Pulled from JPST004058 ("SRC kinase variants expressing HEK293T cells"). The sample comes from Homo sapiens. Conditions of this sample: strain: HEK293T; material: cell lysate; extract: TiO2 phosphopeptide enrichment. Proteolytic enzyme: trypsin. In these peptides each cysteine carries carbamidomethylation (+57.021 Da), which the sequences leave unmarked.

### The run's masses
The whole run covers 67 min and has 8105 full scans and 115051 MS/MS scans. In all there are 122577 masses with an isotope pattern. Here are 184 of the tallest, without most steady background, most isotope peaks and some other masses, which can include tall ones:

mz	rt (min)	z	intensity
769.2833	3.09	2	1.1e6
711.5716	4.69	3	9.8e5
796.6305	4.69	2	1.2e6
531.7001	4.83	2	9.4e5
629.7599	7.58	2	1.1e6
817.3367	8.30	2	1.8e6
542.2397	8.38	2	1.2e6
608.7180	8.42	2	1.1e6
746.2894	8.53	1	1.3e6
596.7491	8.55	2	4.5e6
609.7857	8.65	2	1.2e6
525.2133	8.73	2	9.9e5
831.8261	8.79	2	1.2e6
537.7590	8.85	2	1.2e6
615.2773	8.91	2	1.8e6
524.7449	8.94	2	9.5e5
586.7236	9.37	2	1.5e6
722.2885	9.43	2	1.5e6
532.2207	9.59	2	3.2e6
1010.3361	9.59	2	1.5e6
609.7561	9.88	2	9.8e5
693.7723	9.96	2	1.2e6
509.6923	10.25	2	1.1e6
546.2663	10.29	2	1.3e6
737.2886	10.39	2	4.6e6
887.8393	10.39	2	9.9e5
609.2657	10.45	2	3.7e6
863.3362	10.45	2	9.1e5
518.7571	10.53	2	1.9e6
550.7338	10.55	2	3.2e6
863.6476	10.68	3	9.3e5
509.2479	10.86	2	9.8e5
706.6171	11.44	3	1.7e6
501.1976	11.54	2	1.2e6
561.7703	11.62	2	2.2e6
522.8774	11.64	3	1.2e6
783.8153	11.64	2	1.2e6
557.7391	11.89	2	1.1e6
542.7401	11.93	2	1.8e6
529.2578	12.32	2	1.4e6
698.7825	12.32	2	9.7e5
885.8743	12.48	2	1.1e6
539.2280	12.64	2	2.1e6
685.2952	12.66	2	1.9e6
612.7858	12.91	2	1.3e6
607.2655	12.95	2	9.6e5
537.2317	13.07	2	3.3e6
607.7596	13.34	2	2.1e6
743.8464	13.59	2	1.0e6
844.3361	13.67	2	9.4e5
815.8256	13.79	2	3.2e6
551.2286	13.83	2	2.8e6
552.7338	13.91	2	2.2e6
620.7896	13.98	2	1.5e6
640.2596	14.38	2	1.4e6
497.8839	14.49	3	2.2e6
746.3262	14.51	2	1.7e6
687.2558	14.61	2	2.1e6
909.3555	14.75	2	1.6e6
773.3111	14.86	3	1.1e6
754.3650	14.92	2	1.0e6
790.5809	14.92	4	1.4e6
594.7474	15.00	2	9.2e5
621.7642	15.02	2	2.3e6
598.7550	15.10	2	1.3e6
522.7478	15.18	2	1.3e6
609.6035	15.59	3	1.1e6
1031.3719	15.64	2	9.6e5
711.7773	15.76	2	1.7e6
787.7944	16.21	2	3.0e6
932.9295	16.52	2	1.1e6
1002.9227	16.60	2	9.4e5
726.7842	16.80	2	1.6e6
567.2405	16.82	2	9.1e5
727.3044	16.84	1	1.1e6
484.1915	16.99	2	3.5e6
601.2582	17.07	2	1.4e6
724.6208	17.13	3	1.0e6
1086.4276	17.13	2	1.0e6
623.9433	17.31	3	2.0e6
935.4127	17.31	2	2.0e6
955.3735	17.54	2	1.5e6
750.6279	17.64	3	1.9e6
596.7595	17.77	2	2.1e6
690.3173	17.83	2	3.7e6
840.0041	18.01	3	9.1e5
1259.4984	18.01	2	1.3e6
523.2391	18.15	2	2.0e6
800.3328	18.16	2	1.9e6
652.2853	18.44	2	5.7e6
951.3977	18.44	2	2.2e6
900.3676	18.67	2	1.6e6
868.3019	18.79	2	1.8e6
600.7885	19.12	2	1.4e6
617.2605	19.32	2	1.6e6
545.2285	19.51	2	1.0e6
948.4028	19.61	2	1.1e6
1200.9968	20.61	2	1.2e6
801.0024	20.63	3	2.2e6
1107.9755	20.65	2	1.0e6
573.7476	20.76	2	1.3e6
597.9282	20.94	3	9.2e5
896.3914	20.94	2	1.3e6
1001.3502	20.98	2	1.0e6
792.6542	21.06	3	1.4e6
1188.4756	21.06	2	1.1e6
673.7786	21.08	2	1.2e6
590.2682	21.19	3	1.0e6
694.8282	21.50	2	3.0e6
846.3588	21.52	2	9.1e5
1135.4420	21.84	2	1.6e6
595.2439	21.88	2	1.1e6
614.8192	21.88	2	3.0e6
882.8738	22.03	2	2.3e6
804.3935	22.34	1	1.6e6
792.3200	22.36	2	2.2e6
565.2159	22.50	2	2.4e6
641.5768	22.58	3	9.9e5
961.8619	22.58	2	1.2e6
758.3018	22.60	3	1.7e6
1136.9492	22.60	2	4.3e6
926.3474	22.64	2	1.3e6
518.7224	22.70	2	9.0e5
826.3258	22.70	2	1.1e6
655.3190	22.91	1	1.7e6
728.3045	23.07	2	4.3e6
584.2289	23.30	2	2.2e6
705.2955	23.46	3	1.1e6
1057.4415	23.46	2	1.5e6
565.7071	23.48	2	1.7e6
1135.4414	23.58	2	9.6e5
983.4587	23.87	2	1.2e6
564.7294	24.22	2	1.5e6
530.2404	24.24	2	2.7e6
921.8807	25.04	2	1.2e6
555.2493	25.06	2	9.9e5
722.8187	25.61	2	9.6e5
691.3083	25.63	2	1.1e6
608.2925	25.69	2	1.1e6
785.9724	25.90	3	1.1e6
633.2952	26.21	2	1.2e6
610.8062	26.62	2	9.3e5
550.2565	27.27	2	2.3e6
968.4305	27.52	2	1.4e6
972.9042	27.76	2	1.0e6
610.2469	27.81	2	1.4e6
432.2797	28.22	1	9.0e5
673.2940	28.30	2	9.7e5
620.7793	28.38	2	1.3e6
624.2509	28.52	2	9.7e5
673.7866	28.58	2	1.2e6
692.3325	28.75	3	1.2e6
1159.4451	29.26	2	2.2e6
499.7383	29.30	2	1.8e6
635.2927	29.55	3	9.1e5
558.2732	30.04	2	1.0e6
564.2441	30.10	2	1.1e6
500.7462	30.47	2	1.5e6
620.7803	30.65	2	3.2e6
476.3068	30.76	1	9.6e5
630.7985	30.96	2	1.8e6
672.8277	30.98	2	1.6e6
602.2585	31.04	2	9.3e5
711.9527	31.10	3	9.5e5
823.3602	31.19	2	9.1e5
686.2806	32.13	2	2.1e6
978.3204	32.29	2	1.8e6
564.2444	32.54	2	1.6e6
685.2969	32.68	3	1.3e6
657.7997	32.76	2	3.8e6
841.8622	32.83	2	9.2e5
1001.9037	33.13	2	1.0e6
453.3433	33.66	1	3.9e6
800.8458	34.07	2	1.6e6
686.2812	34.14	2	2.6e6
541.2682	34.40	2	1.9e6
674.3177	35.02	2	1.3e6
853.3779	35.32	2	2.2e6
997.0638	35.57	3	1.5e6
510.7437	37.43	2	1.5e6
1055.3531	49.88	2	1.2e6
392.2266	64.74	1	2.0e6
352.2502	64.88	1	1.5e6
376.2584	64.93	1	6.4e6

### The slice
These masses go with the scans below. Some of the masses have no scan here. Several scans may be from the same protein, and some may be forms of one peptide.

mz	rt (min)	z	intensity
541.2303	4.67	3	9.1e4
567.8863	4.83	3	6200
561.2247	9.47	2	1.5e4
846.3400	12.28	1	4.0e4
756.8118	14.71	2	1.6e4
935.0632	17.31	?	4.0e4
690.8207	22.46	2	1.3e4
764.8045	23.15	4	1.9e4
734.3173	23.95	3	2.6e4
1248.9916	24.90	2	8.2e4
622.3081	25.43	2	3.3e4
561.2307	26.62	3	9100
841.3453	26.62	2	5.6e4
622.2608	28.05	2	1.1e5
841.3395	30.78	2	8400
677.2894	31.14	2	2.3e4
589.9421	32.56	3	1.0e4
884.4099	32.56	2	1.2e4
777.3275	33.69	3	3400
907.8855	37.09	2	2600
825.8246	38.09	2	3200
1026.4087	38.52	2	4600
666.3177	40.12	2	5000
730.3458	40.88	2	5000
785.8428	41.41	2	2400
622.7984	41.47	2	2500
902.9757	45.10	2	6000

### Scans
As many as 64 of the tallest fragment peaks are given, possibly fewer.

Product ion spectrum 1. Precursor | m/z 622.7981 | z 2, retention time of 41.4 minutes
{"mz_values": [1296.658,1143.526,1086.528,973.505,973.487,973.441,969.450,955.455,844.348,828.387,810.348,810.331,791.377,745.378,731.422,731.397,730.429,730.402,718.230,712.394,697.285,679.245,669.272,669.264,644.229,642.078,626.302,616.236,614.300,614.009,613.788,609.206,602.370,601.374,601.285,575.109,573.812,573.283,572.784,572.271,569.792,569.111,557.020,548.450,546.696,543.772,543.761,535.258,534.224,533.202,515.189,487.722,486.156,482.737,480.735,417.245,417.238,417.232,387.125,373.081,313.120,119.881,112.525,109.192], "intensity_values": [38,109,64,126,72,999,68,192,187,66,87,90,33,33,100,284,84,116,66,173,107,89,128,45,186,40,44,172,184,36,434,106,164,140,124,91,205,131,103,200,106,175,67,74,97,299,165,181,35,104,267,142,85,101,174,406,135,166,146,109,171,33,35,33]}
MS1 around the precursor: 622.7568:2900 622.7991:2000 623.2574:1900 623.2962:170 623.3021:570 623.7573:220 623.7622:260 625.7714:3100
Fragment assignments: y3 = 417.245, y5 = 601.374, y6 = 730.402, y7 = 973.441, y8 = 1086.528, y8++ = 543.761, y9 = 1143.526, y9++ = 572.271, b4 = 515.189, b5 = 644.229, y6-H2O = 712.394, y8-NH3++ = 535.258, b7-H2O = 810.348, a5 = 616.236, prec-H3PO4++ = 573.812, prec-H2O++ = 613.788, int(Y[Phospho]E) = 373.081
Plausible peptides:
#1 TGIY[Phospho]EALELR (confidence 98%)
Protein: Alpha-enolase (ENO1, P06733) (or a close relative)

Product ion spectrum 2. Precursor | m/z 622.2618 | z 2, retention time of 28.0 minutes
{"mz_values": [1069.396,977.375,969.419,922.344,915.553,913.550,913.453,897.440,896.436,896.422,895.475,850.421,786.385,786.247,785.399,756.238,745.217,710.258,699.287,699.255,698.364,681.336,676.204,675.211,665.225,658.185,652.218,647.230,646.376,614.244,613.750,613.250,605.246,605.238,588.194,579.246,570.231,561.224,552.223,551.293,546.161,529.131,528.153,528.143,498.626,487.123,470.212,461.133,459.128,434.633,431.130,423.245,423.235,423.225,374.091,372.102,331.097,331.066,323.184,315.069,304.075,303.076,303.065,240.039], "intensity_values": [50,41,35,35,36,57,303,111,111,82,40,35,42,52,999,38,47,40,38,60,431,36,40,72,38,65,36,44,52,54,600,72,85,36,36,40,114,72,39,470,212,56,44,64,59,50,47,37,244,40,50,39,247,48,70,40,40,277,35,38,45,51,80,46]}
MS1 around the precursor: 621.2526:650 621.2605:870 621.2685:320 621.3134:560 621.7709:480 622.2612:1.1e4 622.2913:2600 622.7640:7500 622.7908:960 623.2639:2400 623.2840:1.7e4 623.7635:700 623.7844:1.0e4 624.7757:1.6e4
Fragment assignments: y3 = 423.235, y4 = 551.293, y5 = 698.364, y6 = 785.399, y7 = 913.453, b2 = 331.066, b3 = 459.128, b4 = 546.161, b7 = 922.344, b8 = 1069.396, y5-NH3 = 681.336, y7-NH3 = 896.422, y8-NH3++ = 570.231, b4-H2O = 528.153, b4-NH3 = 529.131, b5-H2O = 675.211, b5-NH3 = 676.204, a2 = 303.076, a3 = 431.130, prec-H2O++ = 613.250, prec-NH3++ = 613.750
Plausible peptides:
#1 SY[Phospho]QSFQTFR (confidence 99%)
Protein: General transcription factor 3C polypeptide 1 (GTF3C1, Q12789)

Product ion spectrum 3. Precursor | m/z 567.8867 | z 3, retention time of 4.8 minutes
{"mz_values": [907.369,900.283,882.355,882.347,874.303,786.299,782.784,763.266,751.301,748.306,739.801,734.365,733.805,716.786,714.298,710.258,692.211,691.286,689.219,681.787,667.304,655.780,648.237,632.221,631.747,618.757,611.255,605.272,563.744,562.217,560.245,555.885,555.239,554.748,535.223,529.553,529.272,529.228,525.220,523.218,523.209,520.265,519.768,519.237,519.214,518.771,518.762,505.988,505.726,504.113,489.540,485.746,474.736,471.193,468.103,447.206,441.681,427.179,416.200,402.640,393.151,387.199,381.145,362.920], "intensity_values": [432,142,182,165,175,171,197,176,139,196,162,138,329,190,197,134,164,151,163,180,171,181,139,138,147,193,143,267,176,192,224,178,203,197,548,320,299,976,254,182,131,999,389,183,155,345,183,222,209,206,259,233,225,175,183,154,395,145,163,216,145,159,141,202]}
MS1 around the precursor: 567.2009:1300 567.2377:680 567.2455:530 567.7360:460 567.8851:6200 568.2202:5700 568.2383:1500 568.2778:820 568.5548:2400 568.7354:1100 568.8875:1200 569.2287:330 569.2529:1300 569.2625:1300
Fragment assignments: y4 = 648.237, y5++ = 393.151, y6 = 882.347, y6++ = 441.681, y7++ = 505.726, y10++ = 655.780, y12++ = 782.784, b6 = 692.211, y9-NH3++ = 618.757, y12-H3PO4++ = 733.805, prec-H3PO4+++ = 535.223, prec-NH3+++ = 562.217
Plausible peptides:
#1 HS[Phospho]SGQDKPHETY[Phospho]R (confidence 80%)
#2 HSS[Phospho]GQDKPHETY[Phospho]R (confidence 15%)
Protein: General transcription factor 3C polypeptide 1 (GTF3C1, Q12789)

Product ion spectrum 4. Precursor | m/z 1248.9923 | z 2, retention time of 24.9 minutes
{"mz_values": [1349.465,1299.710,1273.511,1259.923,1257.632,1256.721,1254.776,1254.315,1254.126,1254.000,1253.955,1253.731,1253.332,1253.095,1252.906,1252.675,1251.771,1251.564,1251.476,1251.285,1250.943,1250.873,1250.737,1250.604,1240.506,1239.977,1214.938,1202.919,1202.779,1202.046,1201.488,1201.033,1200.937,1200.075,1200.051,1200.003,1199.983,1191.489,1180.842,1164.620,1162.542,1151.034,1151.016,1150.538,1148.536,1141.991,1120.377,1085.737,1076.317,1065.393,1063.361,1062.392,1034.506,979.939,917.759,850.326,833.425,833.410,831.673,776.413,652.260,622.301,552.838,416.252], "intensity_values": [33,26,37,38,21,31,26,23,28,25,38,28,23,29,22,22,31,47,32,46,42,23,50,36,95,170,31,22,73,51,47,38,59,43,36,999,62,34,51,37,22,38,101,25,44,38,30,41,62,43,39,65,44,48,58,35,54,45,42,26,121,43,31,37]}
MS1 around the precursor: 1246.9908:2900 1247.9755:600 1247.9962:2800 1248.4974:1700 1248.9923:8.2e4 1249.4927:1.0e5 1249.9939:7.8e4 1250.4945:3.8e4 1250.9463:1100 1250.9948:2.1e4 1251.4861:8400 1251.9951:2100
Fragment assignments: y4 = 416.252, y8 = 833.425, y11 = 1148.536, b5 = 652.260, b11 = 1349.465, b7-H3PO4 = 850.326, b11-H3PO4 = 1251.476, prec-H3PO4++ = 1200.003
Plausible peptides:
#1 RAS[Phospho]WAS[Phospho]ENGETDAEGTQMTPAK (confidence 35%)
#2 RAS[Phospho]WASENGET[Phospho]DAEGTQMTPAK (confidence 25%)
Protein: General transcription factor 3C polypeptide 1 (GTF3C1, Q12789), if the peptide is right

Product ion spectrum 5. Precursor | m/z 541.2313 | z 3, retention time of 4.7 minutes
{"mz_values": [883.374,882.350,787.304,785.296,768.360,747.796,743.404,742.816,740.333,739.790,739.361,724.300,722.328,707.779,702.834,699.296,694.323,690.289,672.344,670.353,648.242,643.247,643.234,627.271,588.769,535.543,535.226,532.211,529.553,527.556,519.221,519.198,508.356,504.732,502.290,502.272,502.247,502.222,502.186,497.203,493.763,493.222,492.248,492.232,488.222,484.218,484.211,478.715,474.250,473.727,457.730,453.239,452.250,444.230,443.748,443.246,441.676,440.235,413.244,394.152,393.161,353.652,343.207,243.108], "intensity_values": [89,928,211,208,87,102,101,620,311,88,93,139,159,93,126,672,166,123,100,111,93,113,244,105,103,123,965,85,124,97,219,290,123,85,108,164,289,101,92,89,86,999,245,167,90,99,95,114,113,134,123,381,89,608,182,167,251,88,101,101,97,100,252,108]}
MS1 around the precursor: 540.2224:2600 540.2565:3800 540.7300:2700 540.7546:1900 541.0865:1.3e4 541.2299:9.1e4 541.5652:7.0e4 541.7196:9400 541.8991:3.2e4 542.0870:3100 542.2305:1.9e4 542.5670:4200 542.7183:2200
Fragment assignments: y3 = 519.198, y4 = 648.242, y5 = 785.296, y6 = 882.350, y6++ = 441.676, y9++ = 627.271, y11++ = 699.296, y12++ = 742.816, b5 = 497.203, b7 = 740.333, y11-H2O++ = 690.289, b7-H2O = 722.328, b9-H2O++ = 478.715, prec-H2O+++ = 535.226
Plausible peptides:
#1 HSSGQDKPHETY[Phospho]R (confidence 99%)
Protein: General transcription factor 3C polypeptide 1 (GTF3C1, Q12789)

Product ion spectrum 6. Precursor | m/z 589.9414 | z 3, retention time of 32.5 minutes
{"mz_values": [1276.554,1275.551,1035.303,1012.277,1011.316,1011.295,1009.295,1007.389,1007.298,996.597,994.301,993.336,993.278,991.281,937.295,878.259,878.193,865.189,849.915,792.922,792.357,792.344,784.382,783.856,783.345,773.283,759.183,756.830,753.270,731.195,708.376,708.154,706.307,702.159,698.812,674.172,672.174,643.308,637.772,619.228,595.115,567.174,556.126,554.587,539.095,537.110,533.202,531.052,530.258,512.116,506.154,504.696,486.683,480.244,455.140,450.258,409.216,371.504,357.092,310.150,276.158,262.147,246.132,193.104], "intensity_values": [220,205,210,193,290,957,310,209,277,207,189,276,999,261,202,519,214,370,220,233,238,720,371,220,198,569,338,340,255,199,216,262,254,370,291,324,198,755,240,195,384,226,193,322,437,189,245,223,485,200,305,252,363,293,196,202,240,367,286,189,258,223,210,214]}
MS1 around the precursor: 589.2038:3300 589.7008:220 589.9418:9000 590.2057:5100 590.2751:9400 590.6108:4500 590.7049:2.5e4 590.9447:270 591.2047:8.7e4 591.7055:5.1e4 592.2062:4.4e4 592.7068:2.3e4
Fragment assignments: y4 = 530.258, y5 = 773.283, y7 = 1007.389, y10++ = 637.772, y11++ = 706.307, y12++ = 756.830, y13++ = 792.344, y13-H2O++ = 783.345
Plausible peptides:
#1 ALATHPGISFY[Phospho]EEPR (confidence 99%)
Protein: General transcription factor 3C polypeptide 1 (GTF3C1, Q12789)

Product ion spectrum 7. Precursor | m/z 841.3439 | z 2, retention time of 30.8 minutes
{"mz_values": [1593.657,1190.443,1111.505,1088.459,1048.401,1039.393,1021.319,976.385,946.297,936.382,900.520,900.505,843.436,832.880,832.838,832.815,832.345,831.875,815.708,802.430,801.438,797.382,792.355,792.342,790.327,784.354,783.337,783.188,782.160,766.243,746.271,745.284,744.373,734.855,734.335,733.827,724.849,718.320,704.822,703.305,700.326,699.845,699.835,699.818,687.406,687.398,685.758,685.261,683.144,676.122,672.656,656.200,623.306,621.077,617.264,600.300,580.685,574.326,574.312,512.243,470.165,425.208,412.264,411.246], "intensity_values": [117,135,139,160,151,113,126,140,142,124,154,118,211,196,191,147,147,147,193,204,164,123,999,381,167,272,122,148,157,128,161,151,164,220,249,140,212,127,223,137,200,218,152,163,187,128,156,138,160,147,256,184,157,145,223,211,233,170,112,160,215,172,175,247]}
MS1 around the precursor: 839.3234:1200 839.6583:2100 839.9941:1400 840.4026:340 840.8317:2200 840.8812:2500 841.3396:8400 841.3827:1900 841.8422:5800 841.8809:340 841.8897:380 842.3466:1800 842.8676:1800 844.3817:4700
Fragment assignments: y3 = 411.246, y4 = 574.312, y5 = 687.398, y6 = 801.438, y7 = 900.505, b13-H2O++ = 745.284, prec-H3PO4++ = 792.355, prec-H2O++ = 832.345, prec-NH3++ = 832.838
Plausible peptides:
#1 DAY[Phospho]S[Phospho]GGAVNLYHVR (confidence 90%)
Protein: Proteasome subunit beta type-5 (PSMB5, P28074)

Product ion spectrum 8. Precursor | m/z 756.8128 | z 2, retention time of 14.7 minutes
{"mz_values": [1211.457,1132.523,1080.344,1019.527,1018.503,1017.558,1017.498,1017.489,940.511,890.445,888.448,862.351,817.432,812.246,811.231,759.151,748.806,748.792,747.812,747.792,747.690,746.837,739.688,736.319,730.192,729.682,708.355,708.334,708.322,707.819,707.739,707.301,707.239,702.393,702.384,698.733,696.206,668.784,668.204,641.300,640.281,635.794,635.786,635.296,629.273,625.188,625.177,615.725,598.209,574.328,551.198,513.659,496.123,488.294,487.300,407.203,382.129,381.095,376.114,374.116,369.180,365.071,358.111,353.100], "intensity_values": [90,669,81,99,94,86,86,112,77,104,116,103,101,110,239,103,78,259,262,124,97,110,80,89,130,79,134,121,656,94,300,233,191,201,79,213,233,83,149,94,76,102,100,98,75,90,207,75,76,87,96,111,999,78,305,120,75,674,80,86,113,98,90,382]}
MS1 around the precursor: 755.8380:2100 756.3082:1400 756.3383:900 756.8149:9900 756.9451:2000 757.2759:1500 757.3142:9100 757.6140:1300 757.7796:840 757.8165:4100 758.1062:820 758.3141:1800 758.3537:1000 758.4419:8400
Fragment assignments: y4 = 487.300, y5 = 574.328, y6 = 702.393, y7 = 817.432, y8 = 888.448, y9 = 1017.498, y10 = 1132.523, y11++ = 635.296, b2 = 381.095, b3 = 496.123, b4 = 625.177, b5 = 696.206, b6 = 811.231, b8++ = 513.659, b9-NH3 = 1080.344, a2 = 353.100, a5 = 668.204, prec-H3PO4++ = 707.819, prec-H2O++ = 747.812, y11++ isotope = 635.794, y9 isotope = 1018.503
Plausible peptides:
#1 Y[Phospho]HDEADQSALQR (confidence 99%)
Protein: General transcription factor 3C polypeptide 1 (GTF3C1, Q12789)

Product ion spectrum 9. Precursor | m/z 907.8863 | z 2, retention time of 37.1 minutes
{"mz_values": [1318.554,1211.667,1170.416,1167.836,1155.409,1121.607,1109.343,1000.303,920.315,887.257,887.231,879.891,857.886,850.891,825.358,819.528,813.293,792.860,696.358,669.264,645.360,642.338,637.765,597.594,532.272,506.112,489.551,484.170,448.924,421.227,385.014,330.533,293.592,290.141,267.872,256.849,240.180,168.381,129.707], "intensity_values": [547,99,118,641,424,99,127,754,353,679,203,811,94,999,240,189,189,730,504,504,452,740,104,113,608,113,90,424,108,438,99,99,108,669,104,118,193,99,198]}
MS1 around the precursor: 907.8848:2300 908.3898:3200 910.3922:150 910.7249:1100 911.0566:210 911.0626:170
Fragment assignments: y4 = 532.272, y5 = 645.360, b8 = 887.231, b9 = 1000.303, b11 = 1170.416, y12-H3PO4++ = 642.338
Plausible peptides:
#1 CADSNS[Phospho]GDIAVIEEVR (confidence 30%)
#2 CADS[Phospho]NSGDIAVIEEVR (confidence 15%)
Protein: General transcription factor 3C polypeptide 1 (GTF3C1, Q12789), if the peptide is right

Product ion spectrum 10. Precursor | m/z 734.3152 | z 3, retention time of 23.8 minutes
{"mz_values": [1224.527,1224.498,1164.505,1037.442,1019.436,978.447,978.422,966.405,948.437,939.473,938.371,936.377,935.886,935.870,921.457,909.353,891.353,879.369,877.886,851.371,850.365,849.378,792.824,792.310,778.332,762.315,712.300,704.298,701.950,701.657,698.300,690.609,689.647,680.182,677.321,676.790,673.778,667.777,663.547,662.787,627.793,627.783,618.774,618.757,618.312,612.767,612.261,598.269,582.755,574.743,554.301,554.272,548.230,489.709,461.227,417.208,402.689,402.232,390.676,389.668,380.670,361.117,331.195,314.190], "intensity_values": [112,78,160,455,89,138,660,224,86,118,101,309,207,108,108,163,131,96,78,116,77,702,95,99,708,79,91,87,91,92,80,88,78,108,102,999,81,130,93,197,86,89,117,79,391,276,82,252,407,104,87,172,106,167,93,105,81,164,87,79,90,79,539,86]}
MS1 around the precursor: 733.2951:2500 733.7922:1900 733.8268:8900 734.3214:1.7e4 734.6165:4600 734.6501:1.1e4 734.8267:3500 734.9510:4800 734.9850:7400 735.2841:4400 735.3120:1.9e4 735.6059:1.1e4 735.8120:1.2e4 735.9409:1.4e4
Fragment assignments: y3 = 331.195, y4 = 402.232, y6 = 618.312, y7 = 778.332, y7++ = 389.668, y8 = 849.378, y9 = 978.422, y9++ = 489.709, y10 = 1164.505, y10++ = 582.755, y17++ = 909.353, b9 = 879.369, b10 = 966.405, b11 = 1037.442, b12++ = 612.261, b13++ = 676.790, b14++ = 712.300, b15++ = 792.310, b18++ = 935.870, y7-H2O++ = 380.670, b11-H3PO4 = 939.473, b11-H2O = 1019.436, b13-H3PO4++ = 627.793, b13-H2O++ = 667.777, b17-H3PO4++ = 851.371, b17-H2O++ = 891.353, prec-H3PO4+++ = 701.657, int(EAC) = 361.117
Plausible peptides:
#1 AGVRPSS[Phospho]SGSAWEACSEAPSK (confidence 40%)
#2 AGVRPS[Phospho]SSGSAWEACSEAPSK (confidence 35%)
#3 AGVRPSSS[Phospho]GSAWEACSEAPSK (confidence 20%)
Protein: General transcription factor 3C polypeptide 1 (GTF3C1, Q12789)

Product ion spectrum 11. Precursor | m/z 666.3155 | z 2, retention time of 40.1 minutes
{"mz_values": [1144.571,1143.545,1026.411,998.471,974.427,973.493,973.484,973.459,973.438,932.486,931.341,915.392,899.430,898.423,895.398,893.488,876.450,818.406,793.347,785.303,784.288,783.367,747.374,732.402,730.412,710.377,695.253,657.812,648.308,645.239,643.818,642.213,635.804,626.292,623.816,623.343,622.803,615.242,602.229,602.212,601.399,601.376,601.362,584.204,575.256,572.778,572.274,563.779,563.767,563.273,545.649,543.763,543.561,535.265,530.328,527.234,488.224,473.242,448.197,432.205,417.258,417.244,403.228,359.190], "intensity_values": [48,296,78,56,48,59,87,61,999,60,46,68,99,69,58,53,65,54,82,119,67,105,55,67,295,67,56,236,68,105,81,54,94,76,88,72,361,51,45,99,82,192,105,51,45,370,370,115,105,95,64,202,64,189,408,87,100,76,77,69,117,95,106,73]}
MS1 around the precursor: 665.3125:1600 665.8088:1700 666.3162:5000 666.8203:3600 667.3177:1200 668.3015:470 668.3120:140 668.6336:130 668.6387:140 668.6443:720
Relative to scan 1, the neutral mass is about 87.03 Da heavier. The peaks in common include that scan's y3, y5, y6, y7, y8++, y9 and y9++. Moved by the same mass: scan 1's b4 to 602.229 (b5 here).
Fragment assignments: y3 = 417.244, y4 = 530.328, y5 = 601.362, y6 = 730.412, y7 = 973.438, y8++ = 543.763, y9 = 1143.545, y9++ = 572.274, y10++ = 622.803, b4 = 359.190, b5 = 602.229, b8 = 915.392, y9-H2O++ = 563.273, y9-NH3++ = 563.767, b5-H2O = 584.204, b7-H2O = 784.288, b9-H2O = 1026.411, prec-NH3++ = 657.812, y9-H2O++ isotope = 563.779, y9++ isotope = 572.778
Plausible peptides:
#1 STGIY[Phospho]EALELR (confidence 99%)
Protein: Alpha-enolase (ENO1, P06733) (or a close relative)

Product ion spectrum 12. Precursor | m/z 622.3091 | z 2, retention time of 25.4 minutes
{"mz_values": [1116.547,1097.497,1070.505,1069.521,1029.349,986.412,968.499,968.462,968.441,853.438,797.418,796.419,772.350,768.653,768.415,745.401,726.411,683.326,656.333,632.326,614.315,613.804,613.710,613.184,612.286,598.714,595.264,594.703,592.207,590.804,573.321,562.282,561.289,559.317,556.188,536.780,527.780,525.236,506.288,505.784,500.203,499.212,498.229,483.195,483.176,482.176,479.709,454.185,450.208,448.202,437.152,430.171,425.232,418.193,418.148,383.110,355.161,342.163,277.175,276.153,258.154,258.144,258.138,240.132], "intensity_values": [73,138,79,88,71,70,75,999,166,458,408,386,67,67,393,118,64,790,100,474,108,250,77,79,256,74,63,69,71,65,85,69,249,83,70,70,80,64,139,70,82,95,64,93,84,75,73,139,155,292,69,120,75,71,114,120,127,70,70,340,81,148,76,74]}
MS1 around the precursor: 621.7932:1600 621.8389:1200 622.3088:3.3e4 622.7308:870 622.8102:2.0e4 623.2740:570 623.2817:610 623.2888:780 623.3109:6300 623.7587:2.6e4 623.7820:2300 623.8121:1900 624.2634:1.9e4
Fragment assignments: y2 = 276.153, y4 = 448.202, y5 = 561.289, y6 = 632.326, y7 = 745.401, b3 = 499.212, b4 = 612.286, b5 = 683.326, b5++ = 342.163, b6 = 796.419, b7 = 853.438, b8 = 968.462, b9 = 1097.497, y2-H2O = 258.144, y6-H2O = 614.315, b2-NH3 = 383.110, b3-NH3 = 482.176, b4-NH3 = 595.264, a6 = 768.415, prec-H3PO4++ = 573.321, prec-NH3++ = 613.804
Plausible peptides:
#1 Y[Phospho]RVLAIGDEK (confidence 99%)
Protein: General transcription factor 3C polypeptide 1 (GTF3C1, Q12789)

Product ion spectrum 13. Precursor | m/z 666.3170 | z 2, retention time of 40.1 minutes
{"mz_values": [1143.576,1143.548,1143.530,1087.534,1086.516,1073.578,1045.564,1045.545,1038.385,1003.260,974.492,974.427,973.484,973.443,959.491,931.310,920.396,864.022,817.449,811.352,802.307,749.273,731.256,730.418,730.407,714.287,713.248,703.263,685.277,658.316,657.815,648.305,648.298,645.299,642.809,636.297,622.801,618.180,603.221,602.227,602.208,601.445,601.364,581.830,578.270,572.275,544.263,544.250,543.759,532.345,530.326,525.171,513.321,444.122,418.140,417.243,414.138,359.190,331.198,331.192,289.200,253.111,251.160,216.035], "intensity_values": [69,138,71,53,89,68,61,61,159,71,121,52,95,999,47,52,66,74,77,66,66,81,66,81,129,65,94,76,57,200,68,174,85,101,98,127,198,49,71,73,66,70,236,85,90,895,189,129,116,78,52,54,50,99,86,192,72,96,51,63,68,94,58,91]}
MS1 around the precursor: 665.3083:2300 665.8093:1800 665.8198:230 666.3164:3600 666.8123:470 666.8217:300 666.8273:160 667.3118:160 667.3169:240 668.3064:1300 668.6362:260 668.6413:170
Same precursor as scan 11 and at about the same time. The peaks in common include that scan's y4, y5, y6, y7, y8++, y9, y9++ and y10++.
Fragment assignments: y3 = 417.243, y4 = 530.326, y5 = 601.364, y6 = 730.407, y7 = 973.443, y8 = 1086.516, y8++ = 543.759, y9 = 1143.548, y9++ = 572.275, y10++ = 622.801, b4 = 359.190, b5 = 602.227, b6 = 731.256, b7 = 802.307, b6-H2O = 713.248, a4 = 331.198, a6 = 703.263, prec-NH3++ = 657.815, int(GIY[Phospho]) = 414.138
Plausible peptides:
#1 STGIY[Phospho]EALELR (confidence 99%)
Protein: Alpha-enolase (ENO1, P06733) (or a close relative)

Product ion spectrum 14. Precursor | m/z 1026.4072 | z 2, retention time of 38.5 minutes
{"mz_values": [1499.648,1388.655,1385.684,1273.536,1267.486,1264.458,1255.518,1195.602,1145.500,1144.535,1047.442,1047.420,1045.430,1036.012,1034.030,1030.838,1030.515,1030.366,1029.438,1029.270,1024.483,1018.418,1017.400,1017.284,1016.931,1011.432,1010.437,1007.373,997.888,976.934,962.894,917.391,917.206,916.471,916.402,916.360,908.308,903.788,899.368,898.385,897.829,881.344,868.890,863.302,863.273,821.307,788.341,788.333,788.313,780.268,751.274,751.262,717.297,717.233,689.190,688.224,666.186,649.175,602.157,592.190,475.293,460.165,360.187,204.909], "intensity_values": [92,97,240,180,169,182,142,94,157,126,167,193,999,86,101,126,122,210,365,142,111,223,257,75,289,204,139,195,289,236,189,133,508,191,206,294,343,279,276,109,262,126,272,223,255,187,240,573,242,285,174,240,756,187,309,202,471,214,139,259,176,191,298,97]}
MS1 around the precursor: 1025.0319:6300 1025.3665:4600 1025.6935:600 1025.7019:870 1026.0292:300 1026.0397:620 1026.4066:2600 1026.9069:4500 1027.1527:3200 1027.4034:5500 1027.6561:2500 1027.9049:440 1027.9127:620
Fragment assignments: y5 = 717.297, y6 = 788.333, y7 = 916.402, y8 = 1045.430, y10 = 1273.536, y14++ = 916.360, y15++ = 997.888, b5 = 666.186, b7 = 908.308, b8 = 1007.373, b10 = 1264.458, y7-H2O = 898.385, y7-NH3 = 899.368, y10-H2O = 1255.518, prec-H2O++ = 1017.400
Plausible peptides:
#1 GYSY[Phospho]DLEVEQAY[Phospho]DLAR (confidence 95%)
Protein: Proteasome subunit beta type-5 (PSMB5, P28074)

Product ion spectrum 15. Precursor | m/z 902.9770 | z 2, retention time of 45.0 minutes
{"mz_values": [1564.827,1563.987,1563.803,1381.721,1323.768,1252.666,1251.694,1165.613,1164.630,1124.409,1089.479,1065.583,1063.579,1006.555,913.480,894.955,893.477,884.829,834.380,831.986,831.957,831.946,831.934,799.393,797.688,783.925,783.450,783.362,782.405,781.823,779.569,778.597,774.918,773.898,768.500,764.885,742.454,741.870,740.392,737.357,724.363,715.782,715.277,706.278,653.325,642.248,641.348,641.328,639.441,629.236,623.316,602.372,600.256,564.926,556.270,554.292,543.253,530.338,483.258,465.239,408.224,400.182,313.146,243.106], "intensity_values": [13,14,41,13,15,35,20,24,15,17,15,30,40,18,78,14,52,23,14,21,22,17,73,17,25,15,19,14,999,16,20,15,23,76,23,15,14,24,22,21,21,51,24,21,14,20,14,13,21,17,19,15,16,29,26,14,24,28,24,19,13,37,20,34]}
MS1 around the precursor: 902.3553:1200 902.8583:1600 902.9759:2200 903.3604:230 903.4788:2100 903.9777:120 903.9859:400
Fragment assignments: y4 = 530.338, y7 = 893.477, y8 = 1006.555, y9 = 1063.579, y10 = 1164.630, y15 = 1563.803, y15++ = 782.405, y16++ = 831.934, b6 = 483.258, b7 = 554.292, b8 = 641.328, b10 = 799.393, y15-NH3++ = 773.898, b5-H2O = 408.224, b6-H2O = 465.239, b8-H2O = 623.316, b9-H2O = 724.363, int(PSGAS) = 400.182
Plausible peptides:
#1 AAVPSGASTGIYEALELR (confidence 99%)
Protein: Alpha-enolase (ENO1, P06733) (or a close relative)

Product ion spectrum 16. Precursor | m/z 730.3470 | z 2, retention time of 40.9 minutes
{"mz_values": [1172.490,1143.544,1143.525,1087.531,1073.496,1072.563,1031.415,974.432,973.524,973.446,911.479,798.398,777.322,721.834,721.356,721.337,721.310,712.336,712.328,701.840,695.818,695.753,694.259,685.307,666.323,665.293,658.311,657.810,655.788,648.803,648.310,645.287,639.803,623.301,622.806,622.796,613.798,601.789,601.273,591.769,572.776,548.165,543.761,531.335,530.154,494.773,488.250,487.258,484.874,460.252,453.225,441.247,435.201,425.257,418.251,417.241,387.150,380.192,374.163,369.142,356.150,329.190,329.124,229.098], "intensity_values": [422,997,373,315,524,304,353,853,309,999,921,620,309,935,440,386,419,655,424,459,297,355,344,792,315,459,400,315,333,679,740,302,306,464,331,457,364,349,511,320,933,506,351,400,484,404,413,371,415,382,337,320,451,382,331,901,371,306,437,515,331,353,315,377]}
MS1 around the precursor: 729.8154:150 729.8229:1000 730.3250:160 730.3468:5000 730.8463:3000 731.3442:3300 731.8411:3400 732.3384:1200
Against scan 13, this peptide measures about 128.06 Da heavier. Recurring here: scan 13's y3, y7, y8++, y9 and y10++. Moved by the same mass: scan 13's b4 to 487.258 (b6 here).
Fragment assignments: y3 = 417.241, y7 = 973.446, y8++ = 543.761, y9 = 1143.544, y10++ = 622.796, y11++ = 666.323, y12++ = 701.840, b5 = 374.163, b6 = 487.258, b11 = 1172.490, y10-H2O++ = 613.798, y11-NH3++ = 657.810, b5-H2O = 356.150, prec-H2O++ = 721.337, prec-NH3++ = 721.834, y10++ isotope = 623.301, y11-NH3++ isotope = 658.311
Plausible peptides:
#1 GASTGIY[Phospho]EALELR (confidence 99%)
Protein: Alpha-enolase (ENO1, P06733) (or a close relative)

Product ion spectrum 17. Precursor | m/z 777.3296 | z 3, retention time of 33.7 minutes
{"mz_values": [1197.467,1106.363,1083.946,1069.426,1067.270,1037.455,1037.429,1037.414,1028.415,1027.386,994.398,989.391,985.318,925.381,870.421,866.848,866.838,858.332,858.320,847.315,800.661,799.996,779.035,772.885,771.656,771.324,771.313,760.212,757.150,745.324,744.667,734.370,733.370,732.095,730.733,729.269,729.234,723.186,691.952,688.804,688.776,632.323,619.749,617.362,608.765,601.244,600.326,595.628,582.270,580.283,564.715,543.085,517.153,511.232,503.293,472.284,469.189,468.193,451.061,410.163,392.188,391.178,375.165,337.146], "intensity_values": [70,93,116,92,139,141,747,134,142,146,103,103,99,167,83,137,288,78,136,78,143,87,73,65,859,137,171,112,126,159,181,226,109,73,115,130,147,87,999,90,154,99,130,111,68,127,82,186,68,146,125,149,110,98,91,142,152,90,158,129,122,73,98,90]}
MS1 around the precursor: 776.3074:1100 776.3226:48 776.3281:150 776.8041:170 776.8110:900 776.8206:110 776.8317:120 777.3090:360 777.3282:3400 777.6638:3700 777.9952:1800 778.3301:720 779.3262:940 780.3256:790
Fragment assignments: y5 = 632.323, y6 = 733.370, y7 = 870.421, y10++ = 608.765, y11++ = 688.776, y12++ = 745.324, y13++ = 866.838, y16++ = 1037.429, y16+++ = 691.952, y13-NH3++ = 858.320, y16-H2O++ = 1028.415, b3-NH3 = 337.146, b4-NH3 = 468.193, b5-H2O = 580.283, b16-NH3++ = 1027.386, prec-H3PO4+++ = 744.667, prec-H2O+++ = 771.324, prec-NH3+++ = 771.656, int(Y[Phospho]IC) = 517.153, int(MIY[Phospho]I) = 601.244, int(PMIY[Phospho]IC) = 858.332
Plausible peptides:
#1 QQPMIY[Phospho]ICGECHTENEIK (confidence 90%)
Protein: DNA-directed RNA polymerases I, II, and III subunit RPABC4 (POLR2K, P53803)

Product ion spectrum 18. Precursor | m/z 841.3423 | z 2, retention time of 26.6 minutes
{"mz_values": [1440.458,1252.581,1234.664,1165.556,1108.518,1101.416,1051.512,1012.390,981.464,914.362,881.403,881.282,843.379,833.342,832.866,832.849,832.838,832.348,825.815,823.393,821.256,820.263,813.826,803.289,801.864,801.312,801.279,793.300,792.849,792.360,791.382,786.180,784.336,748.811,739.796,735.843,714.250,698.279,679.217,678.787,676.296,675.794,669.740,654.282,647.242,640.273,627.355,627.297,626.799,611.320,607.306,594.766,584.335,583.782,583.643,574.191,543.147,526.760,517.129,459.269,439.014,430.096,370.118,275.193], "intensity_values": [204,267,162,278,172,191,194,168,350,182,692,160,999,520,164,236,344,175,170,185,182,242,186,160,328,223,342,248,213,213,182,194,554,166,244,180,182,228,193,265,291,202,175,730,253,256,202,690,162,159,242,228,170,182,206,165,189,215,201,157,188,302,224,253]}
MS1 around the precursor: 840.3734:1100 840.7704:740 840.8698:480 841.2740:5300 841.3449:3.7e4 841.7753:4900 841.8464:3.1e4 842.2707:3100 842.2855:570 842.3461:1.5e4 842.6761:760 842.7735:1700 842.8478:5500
Fragment assignments: y4 = 654.282, y6 = 881.403, y8 = 1051.512, y9 = 1108.518, y10 = 1165.556, y11 = 1252.581, y11++ = 626.799, b3 = 430.096, b4 = 517.129, b8 = 801.279, y12-NH3++ = 739.796, prec-H3PO4++ = 792.360, prec-H2O++ = 832.348, prec-NH3++ = 832.838, prec-H2O++ isotope = 832.849, prec-NH3++ isotope = 833.342
Plausible peptides:
#1 DAY[Phospho]SGGAVNLY[Phospho]HVR (confidence 90%)
Protein: Proteasome subunit beta type-5 (PSMB5, P28074)

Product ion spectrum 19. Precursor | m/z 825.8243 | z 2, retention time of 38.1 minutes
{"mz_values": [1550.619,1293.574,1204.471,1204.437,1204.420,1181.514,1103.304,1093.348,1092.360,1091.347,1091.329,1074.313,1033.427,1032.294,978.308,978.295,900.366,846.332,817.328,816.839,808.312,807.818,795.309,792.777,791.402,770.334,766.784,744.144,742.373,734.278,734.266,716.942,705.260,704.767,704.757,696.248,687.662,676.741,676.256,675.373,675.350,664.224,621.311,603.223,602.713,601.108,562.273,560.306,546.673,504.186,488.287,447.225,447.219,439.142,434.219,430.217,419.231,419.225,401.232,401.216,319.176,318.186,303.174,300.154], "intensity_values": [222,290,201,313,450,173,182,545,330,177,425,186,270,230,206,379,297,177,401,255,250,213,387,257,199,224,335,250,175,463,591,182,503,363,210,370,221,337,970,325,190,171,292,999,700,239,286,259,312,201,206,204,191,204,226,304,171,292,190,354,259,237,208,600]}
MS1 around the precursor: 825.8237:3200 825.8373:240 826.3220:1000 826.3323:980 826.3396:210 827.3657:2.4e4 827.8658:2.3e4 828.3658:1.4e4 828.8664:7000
Fragment assignments: y2 = 303.174, y3 = 434.219, y5 = 734.266, y7 = 1091.347, y8 = 1204.420, y8++ = 602.713, y9++ = 676.256, y10++ = 704.757, b3 = 300.154, b4 = 447.225, b5 = 560.306, y7-NH3 = 1074.313, y10-NH3++ = 696.248, a4 = 419.225, int(NY[Phospho]Y[Phospho]) = 601.108
Plausible peptides:
#1 EIGFINY[Phospho]Y[Phospho]GMQR (confidence 99%)
Protein: Pseudouridylate synthase 7 homolog (PUS7, Q96PZ0)

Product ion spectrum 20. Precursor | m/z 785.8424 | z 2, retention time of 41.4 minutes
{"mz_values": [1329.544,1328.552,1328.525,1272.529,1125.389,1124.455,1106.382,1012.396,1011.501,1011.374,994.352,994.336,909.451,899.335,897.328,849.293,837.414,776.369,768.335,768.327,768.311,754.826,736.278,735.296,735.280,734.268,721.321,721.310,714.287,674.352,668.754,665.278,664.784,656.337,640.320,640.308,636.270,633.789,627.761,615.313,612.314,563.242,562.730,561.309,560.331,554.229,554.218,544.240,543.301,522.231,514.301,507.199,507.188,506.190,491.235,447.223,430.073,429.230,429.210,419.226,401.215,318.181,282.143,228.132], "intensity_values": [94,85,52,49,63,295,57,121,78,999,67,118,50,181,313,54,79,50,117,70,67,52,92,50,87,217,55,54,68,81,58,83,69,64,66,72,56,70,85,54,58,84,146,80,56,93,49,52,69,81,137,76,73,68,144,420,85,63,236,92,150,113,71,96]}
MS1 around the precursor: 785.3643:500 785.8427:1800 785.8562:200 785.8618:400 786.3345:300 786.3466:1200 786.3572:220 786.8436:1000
Relative to scan 19, this peptide measures about 79.96 Da lighter. Shared peaks include scan 19's b4 and y5. Shifted by that mass, divided by the ion's charge: that scan's y7 to 1011.374, y8 to 1124.455, y8++ to 562.730, y9++ to 636.270, y10++ to 664.784.
Fragment assignments: y4 = 491.235, y5 = 734.268, y6 = 897.328, y7 = 1011.374, y7++ = 506.190, y8 = 1124.455, y8++ = 562.730, y9++ = 636.270, y10 = 1328.552, y10++ = 664.784, y11++ = 721.321, b4 = 447.223, b6 = 674.352, b7 = 837.414, y7-NH3 = 994.352, y8-NH3++ = 554.218, y9-NH3++ = 627.761, b3-H2O = 282.143, b4-H2O = 429.210, b6-H2O = 656.337, a4 = 419.226, int(IN) = 228.132, int(IGF) = 318.181
Plausible peptides:
#1 EIGFINYY[Phospho]GMQR (confidence 99%)
Protein: Pseudouridylate synthase 7 homolog (PUS7, Q96PZ0)

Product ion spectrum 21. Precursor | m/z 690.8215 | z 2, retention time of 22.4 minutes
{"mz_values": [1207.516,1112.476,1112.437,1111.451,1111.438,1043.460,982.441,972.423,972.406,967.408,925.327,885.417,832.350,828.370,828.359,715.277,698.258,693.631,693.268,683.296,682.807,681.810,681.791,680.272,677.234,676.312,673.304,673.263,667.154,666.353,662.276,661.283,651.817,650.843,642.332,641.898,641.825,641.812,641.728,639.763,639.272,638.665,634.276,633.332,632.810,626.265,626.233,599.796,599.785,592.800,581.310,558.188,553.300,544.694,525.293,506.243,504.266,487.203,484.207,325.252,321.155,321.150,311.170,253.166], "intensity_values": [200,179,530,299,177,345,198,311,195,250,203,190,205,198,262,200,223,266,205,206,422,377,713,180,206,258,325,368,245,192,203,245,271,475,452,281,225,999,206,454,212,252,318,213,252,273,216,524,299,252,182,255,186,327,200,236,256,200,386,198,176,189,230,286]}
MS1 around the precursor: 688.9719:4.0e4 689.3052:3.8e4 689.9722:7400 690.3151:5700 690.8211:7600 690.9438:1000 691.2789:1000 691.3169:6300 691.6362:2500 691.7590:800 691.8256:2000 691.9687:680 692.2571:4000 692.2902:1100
Fragment assignments: y6 = 666.353, y9 = 1111.451, y10++ = 634.276, b5 = 715.277, b6 = 828.370, b8 = 972.423, b9 = 1043.460, y2-NH3 = 321.155, b2-NH3 = 253.166, b5-NH3 = 698.258, prec-H3PO4++ = 641.825, prec-H2O++ = 681.810
Plausible peptides:
#1 IRDY[Phospho]SLSGAYR (confidence 98%)
Protein: Pseudouridylate synthase 7 homolog (PUS7, Q96PZ0)

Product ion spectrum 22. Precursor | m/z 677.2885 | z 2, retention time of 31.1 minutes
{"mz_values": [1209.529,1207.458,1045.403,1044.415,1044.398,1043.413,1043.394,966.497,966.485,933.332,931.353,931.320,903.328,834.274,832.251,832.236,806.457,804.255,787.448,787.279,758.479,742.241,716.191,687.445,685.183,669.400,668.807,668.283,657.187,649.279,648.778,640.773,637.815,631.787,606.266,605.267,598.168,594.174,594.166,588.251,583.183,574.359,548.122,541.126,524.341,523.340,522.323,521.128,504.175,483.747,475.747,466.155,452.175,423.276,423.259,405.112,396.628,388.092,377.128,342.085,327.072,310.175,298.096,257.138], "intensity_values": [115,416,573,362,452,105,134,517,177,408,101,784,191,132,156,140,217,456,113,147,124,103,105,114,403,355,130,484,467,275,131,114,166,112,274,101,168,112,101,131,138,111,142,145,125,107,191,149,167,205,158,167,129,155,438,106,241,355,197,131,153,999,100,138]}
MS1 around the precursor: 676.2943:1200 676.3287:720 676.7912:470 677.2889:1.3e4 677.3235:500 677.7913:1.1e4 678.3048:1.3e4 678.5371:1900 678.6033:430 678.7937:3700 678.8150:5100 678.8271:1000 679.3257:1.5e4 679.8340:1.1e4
Fragment assignments: y2 = 310.175, y3 = 423.259, y4 = 522.323, y5 = 669.400, y6 = 806.457, y7 = 966.485, y7++ = 483.747, y8 = 1209.529, y8++ = 605.267, y9++ = 648.778, b3 = 388.092, b4 = 548.122, b5 = 685.183, b6 = 832.251, b7 = 931.320, b7++ = 466.155, b8 = 1044.398, b9 = 1207.458, a5 = 657.187, a6 = 804.255, a7 = 903.328, prec-H2O++ = 668.283, int(CH) = 298.096, int(Y[Phospho]CH) = 541.126, b8 isotope = 1045.403
Plausible peptides:
#1 GSY[Phospho]CHFVLYK (confidence 99%)
Protein: Pseudouridylate synthase 7 homolog (PUS7, Q96PZ0)

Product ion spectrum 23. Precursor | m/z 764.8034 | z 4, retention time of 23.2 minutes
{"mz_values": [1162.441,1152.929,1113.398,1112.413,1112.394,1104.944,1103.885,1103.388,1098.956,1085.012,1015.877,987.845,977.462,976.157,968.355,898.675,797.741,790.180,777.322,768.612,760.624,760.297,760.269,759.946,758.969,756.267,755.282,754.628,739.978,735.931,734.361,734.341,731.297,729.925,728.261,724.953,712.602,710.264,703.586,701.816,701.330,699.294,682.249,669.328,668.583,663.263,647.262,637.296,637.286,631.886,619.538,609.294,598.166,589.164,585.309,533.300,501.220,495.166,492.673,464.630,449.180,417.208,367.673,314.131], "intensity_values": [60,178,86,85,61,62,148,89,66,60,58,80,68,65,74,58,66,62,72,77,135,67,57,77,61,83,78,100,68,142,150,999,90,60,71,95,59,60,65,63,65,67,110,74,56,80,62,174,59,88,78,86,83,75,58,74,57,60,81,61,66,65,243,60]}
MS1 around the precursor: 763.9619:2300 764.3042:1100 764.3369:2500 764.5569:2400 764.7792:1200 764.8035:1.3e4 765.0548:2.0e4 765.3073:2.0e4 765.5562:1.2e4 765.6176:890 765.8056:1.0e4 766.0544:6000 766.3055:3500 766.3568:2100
Fragment assignments: no ion series assigned
Plausible peptides: no confident match

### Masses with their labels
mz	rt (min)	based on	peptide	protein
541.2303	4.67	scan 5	HSSGQDKPHETY[Phospho]R	GTF3C1
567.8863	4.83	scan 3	HS[Phospho]SGQDKPHETY[Phospho]R (site uncertain)	GTF3C1
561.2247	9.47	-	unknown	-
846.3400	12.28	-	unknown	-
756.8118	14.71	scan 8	Y[Phospho]HDEADQSALQR	GTF3C1
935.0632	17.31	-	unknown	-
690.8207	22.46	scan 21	IRDY[Phospho]SLSGAYR	PUS7
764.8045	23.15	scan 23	unknown	-
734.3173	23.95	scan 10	AGVRPSS[Phospho]SGSAWEACSEAPSK (site uncertain)	GTF3C1
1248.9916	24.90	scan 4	RAS[Phospho]WAS[Phospho]ENGETDAEGTQMTPAK (only a guess)	GTF3C1, if the peptide is right
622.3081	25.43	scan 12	Y[Phospho]RVLAIGDEK	GTF3C1
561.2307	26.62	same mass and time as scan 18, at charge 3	DAY[Phospho]SGGAVNLY[Phospho]HVR	PSMB5
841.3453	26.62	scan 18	DAY[Phospho]SGGAVNLY[Phospho]HVR	PSMB5
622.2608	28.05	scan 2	SY[Phospho]QSFQTFR	GTF3C1
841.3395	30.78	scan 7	DAY[Phospho]S[Phospho]GGAVNLYHVR	PSMB5
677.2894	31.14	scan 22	GSY[Phospho]CHFVLYK	PUS7
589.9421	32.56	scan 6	ALATHPGISFY[Phospho]EEPR	GTF3C1
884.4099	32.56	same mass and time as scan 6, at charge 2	ALATHPGISFY[Phospho]EEPR	GTF3C1
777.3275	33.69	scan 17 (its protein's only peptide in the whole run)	QQPMIY[Phospho]ICGECHTENEIK	POLR2K (rests on one peptide)
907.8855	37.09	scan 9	CADSNS[Phospho]GDIAVIEEVR (only a guess)	GTF3C1, if the peptide is right
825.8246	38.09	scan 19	EIGFINY[Phospho]Y[Phospho]GMQR	PUS7
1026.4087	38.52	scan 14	GYSY[Phospho]DLEVEQAY[Phospho]DLAR	PSMB5
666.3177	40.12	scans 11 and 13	STGIY[Phospho]EALELR	ENO1 (or a close relative)
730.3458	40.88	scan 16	GASTGIY[Phospho]EALELR	ENO1 (or a close relative)
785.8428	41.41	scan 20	EIGFINYY[Phospho]GMQR	PUS7
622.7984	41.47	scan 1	TGIY[Phospho]EALELR	ENO1 (or a close relative)
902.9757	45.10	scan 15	AAVPSGASTGIYEALELR	ENO1 (or a close relative)

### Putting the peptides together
- Scans 1, 11, 13, 15 and 16: 4 peptides of Alpha-enolase (ENO1, P06733). These scans cover residues 33-50 of its 434 residues. Each could also come from a close relative.
- Scans 2, 3, 5, 6, 8, 10 and 12: 6 peptides of General transcription factor 3C polypeptide 1 (GTF3C1, Q12789). These scans cover residues 50-64, 601-613, 839-859, 1246-1257, 1400-1409 and 1446-1454 of its 2109 residues. Scans 4 and 9 may belong here too.
- Scans 7, 14 and 18: 2 peptides of Proteasome subunit beta type-5 (PSMB5, P28074). These scans cover residues 201-216 and 226-239 of its 263 residues.
- Scans 19, 20, 21 and 22: 3 peptides of Pseudouridylate synthase 7 homolog (PUS7, Q96PZ0). These scans cover residues 255-264, 368-379 and 565-575 of its 661 residues.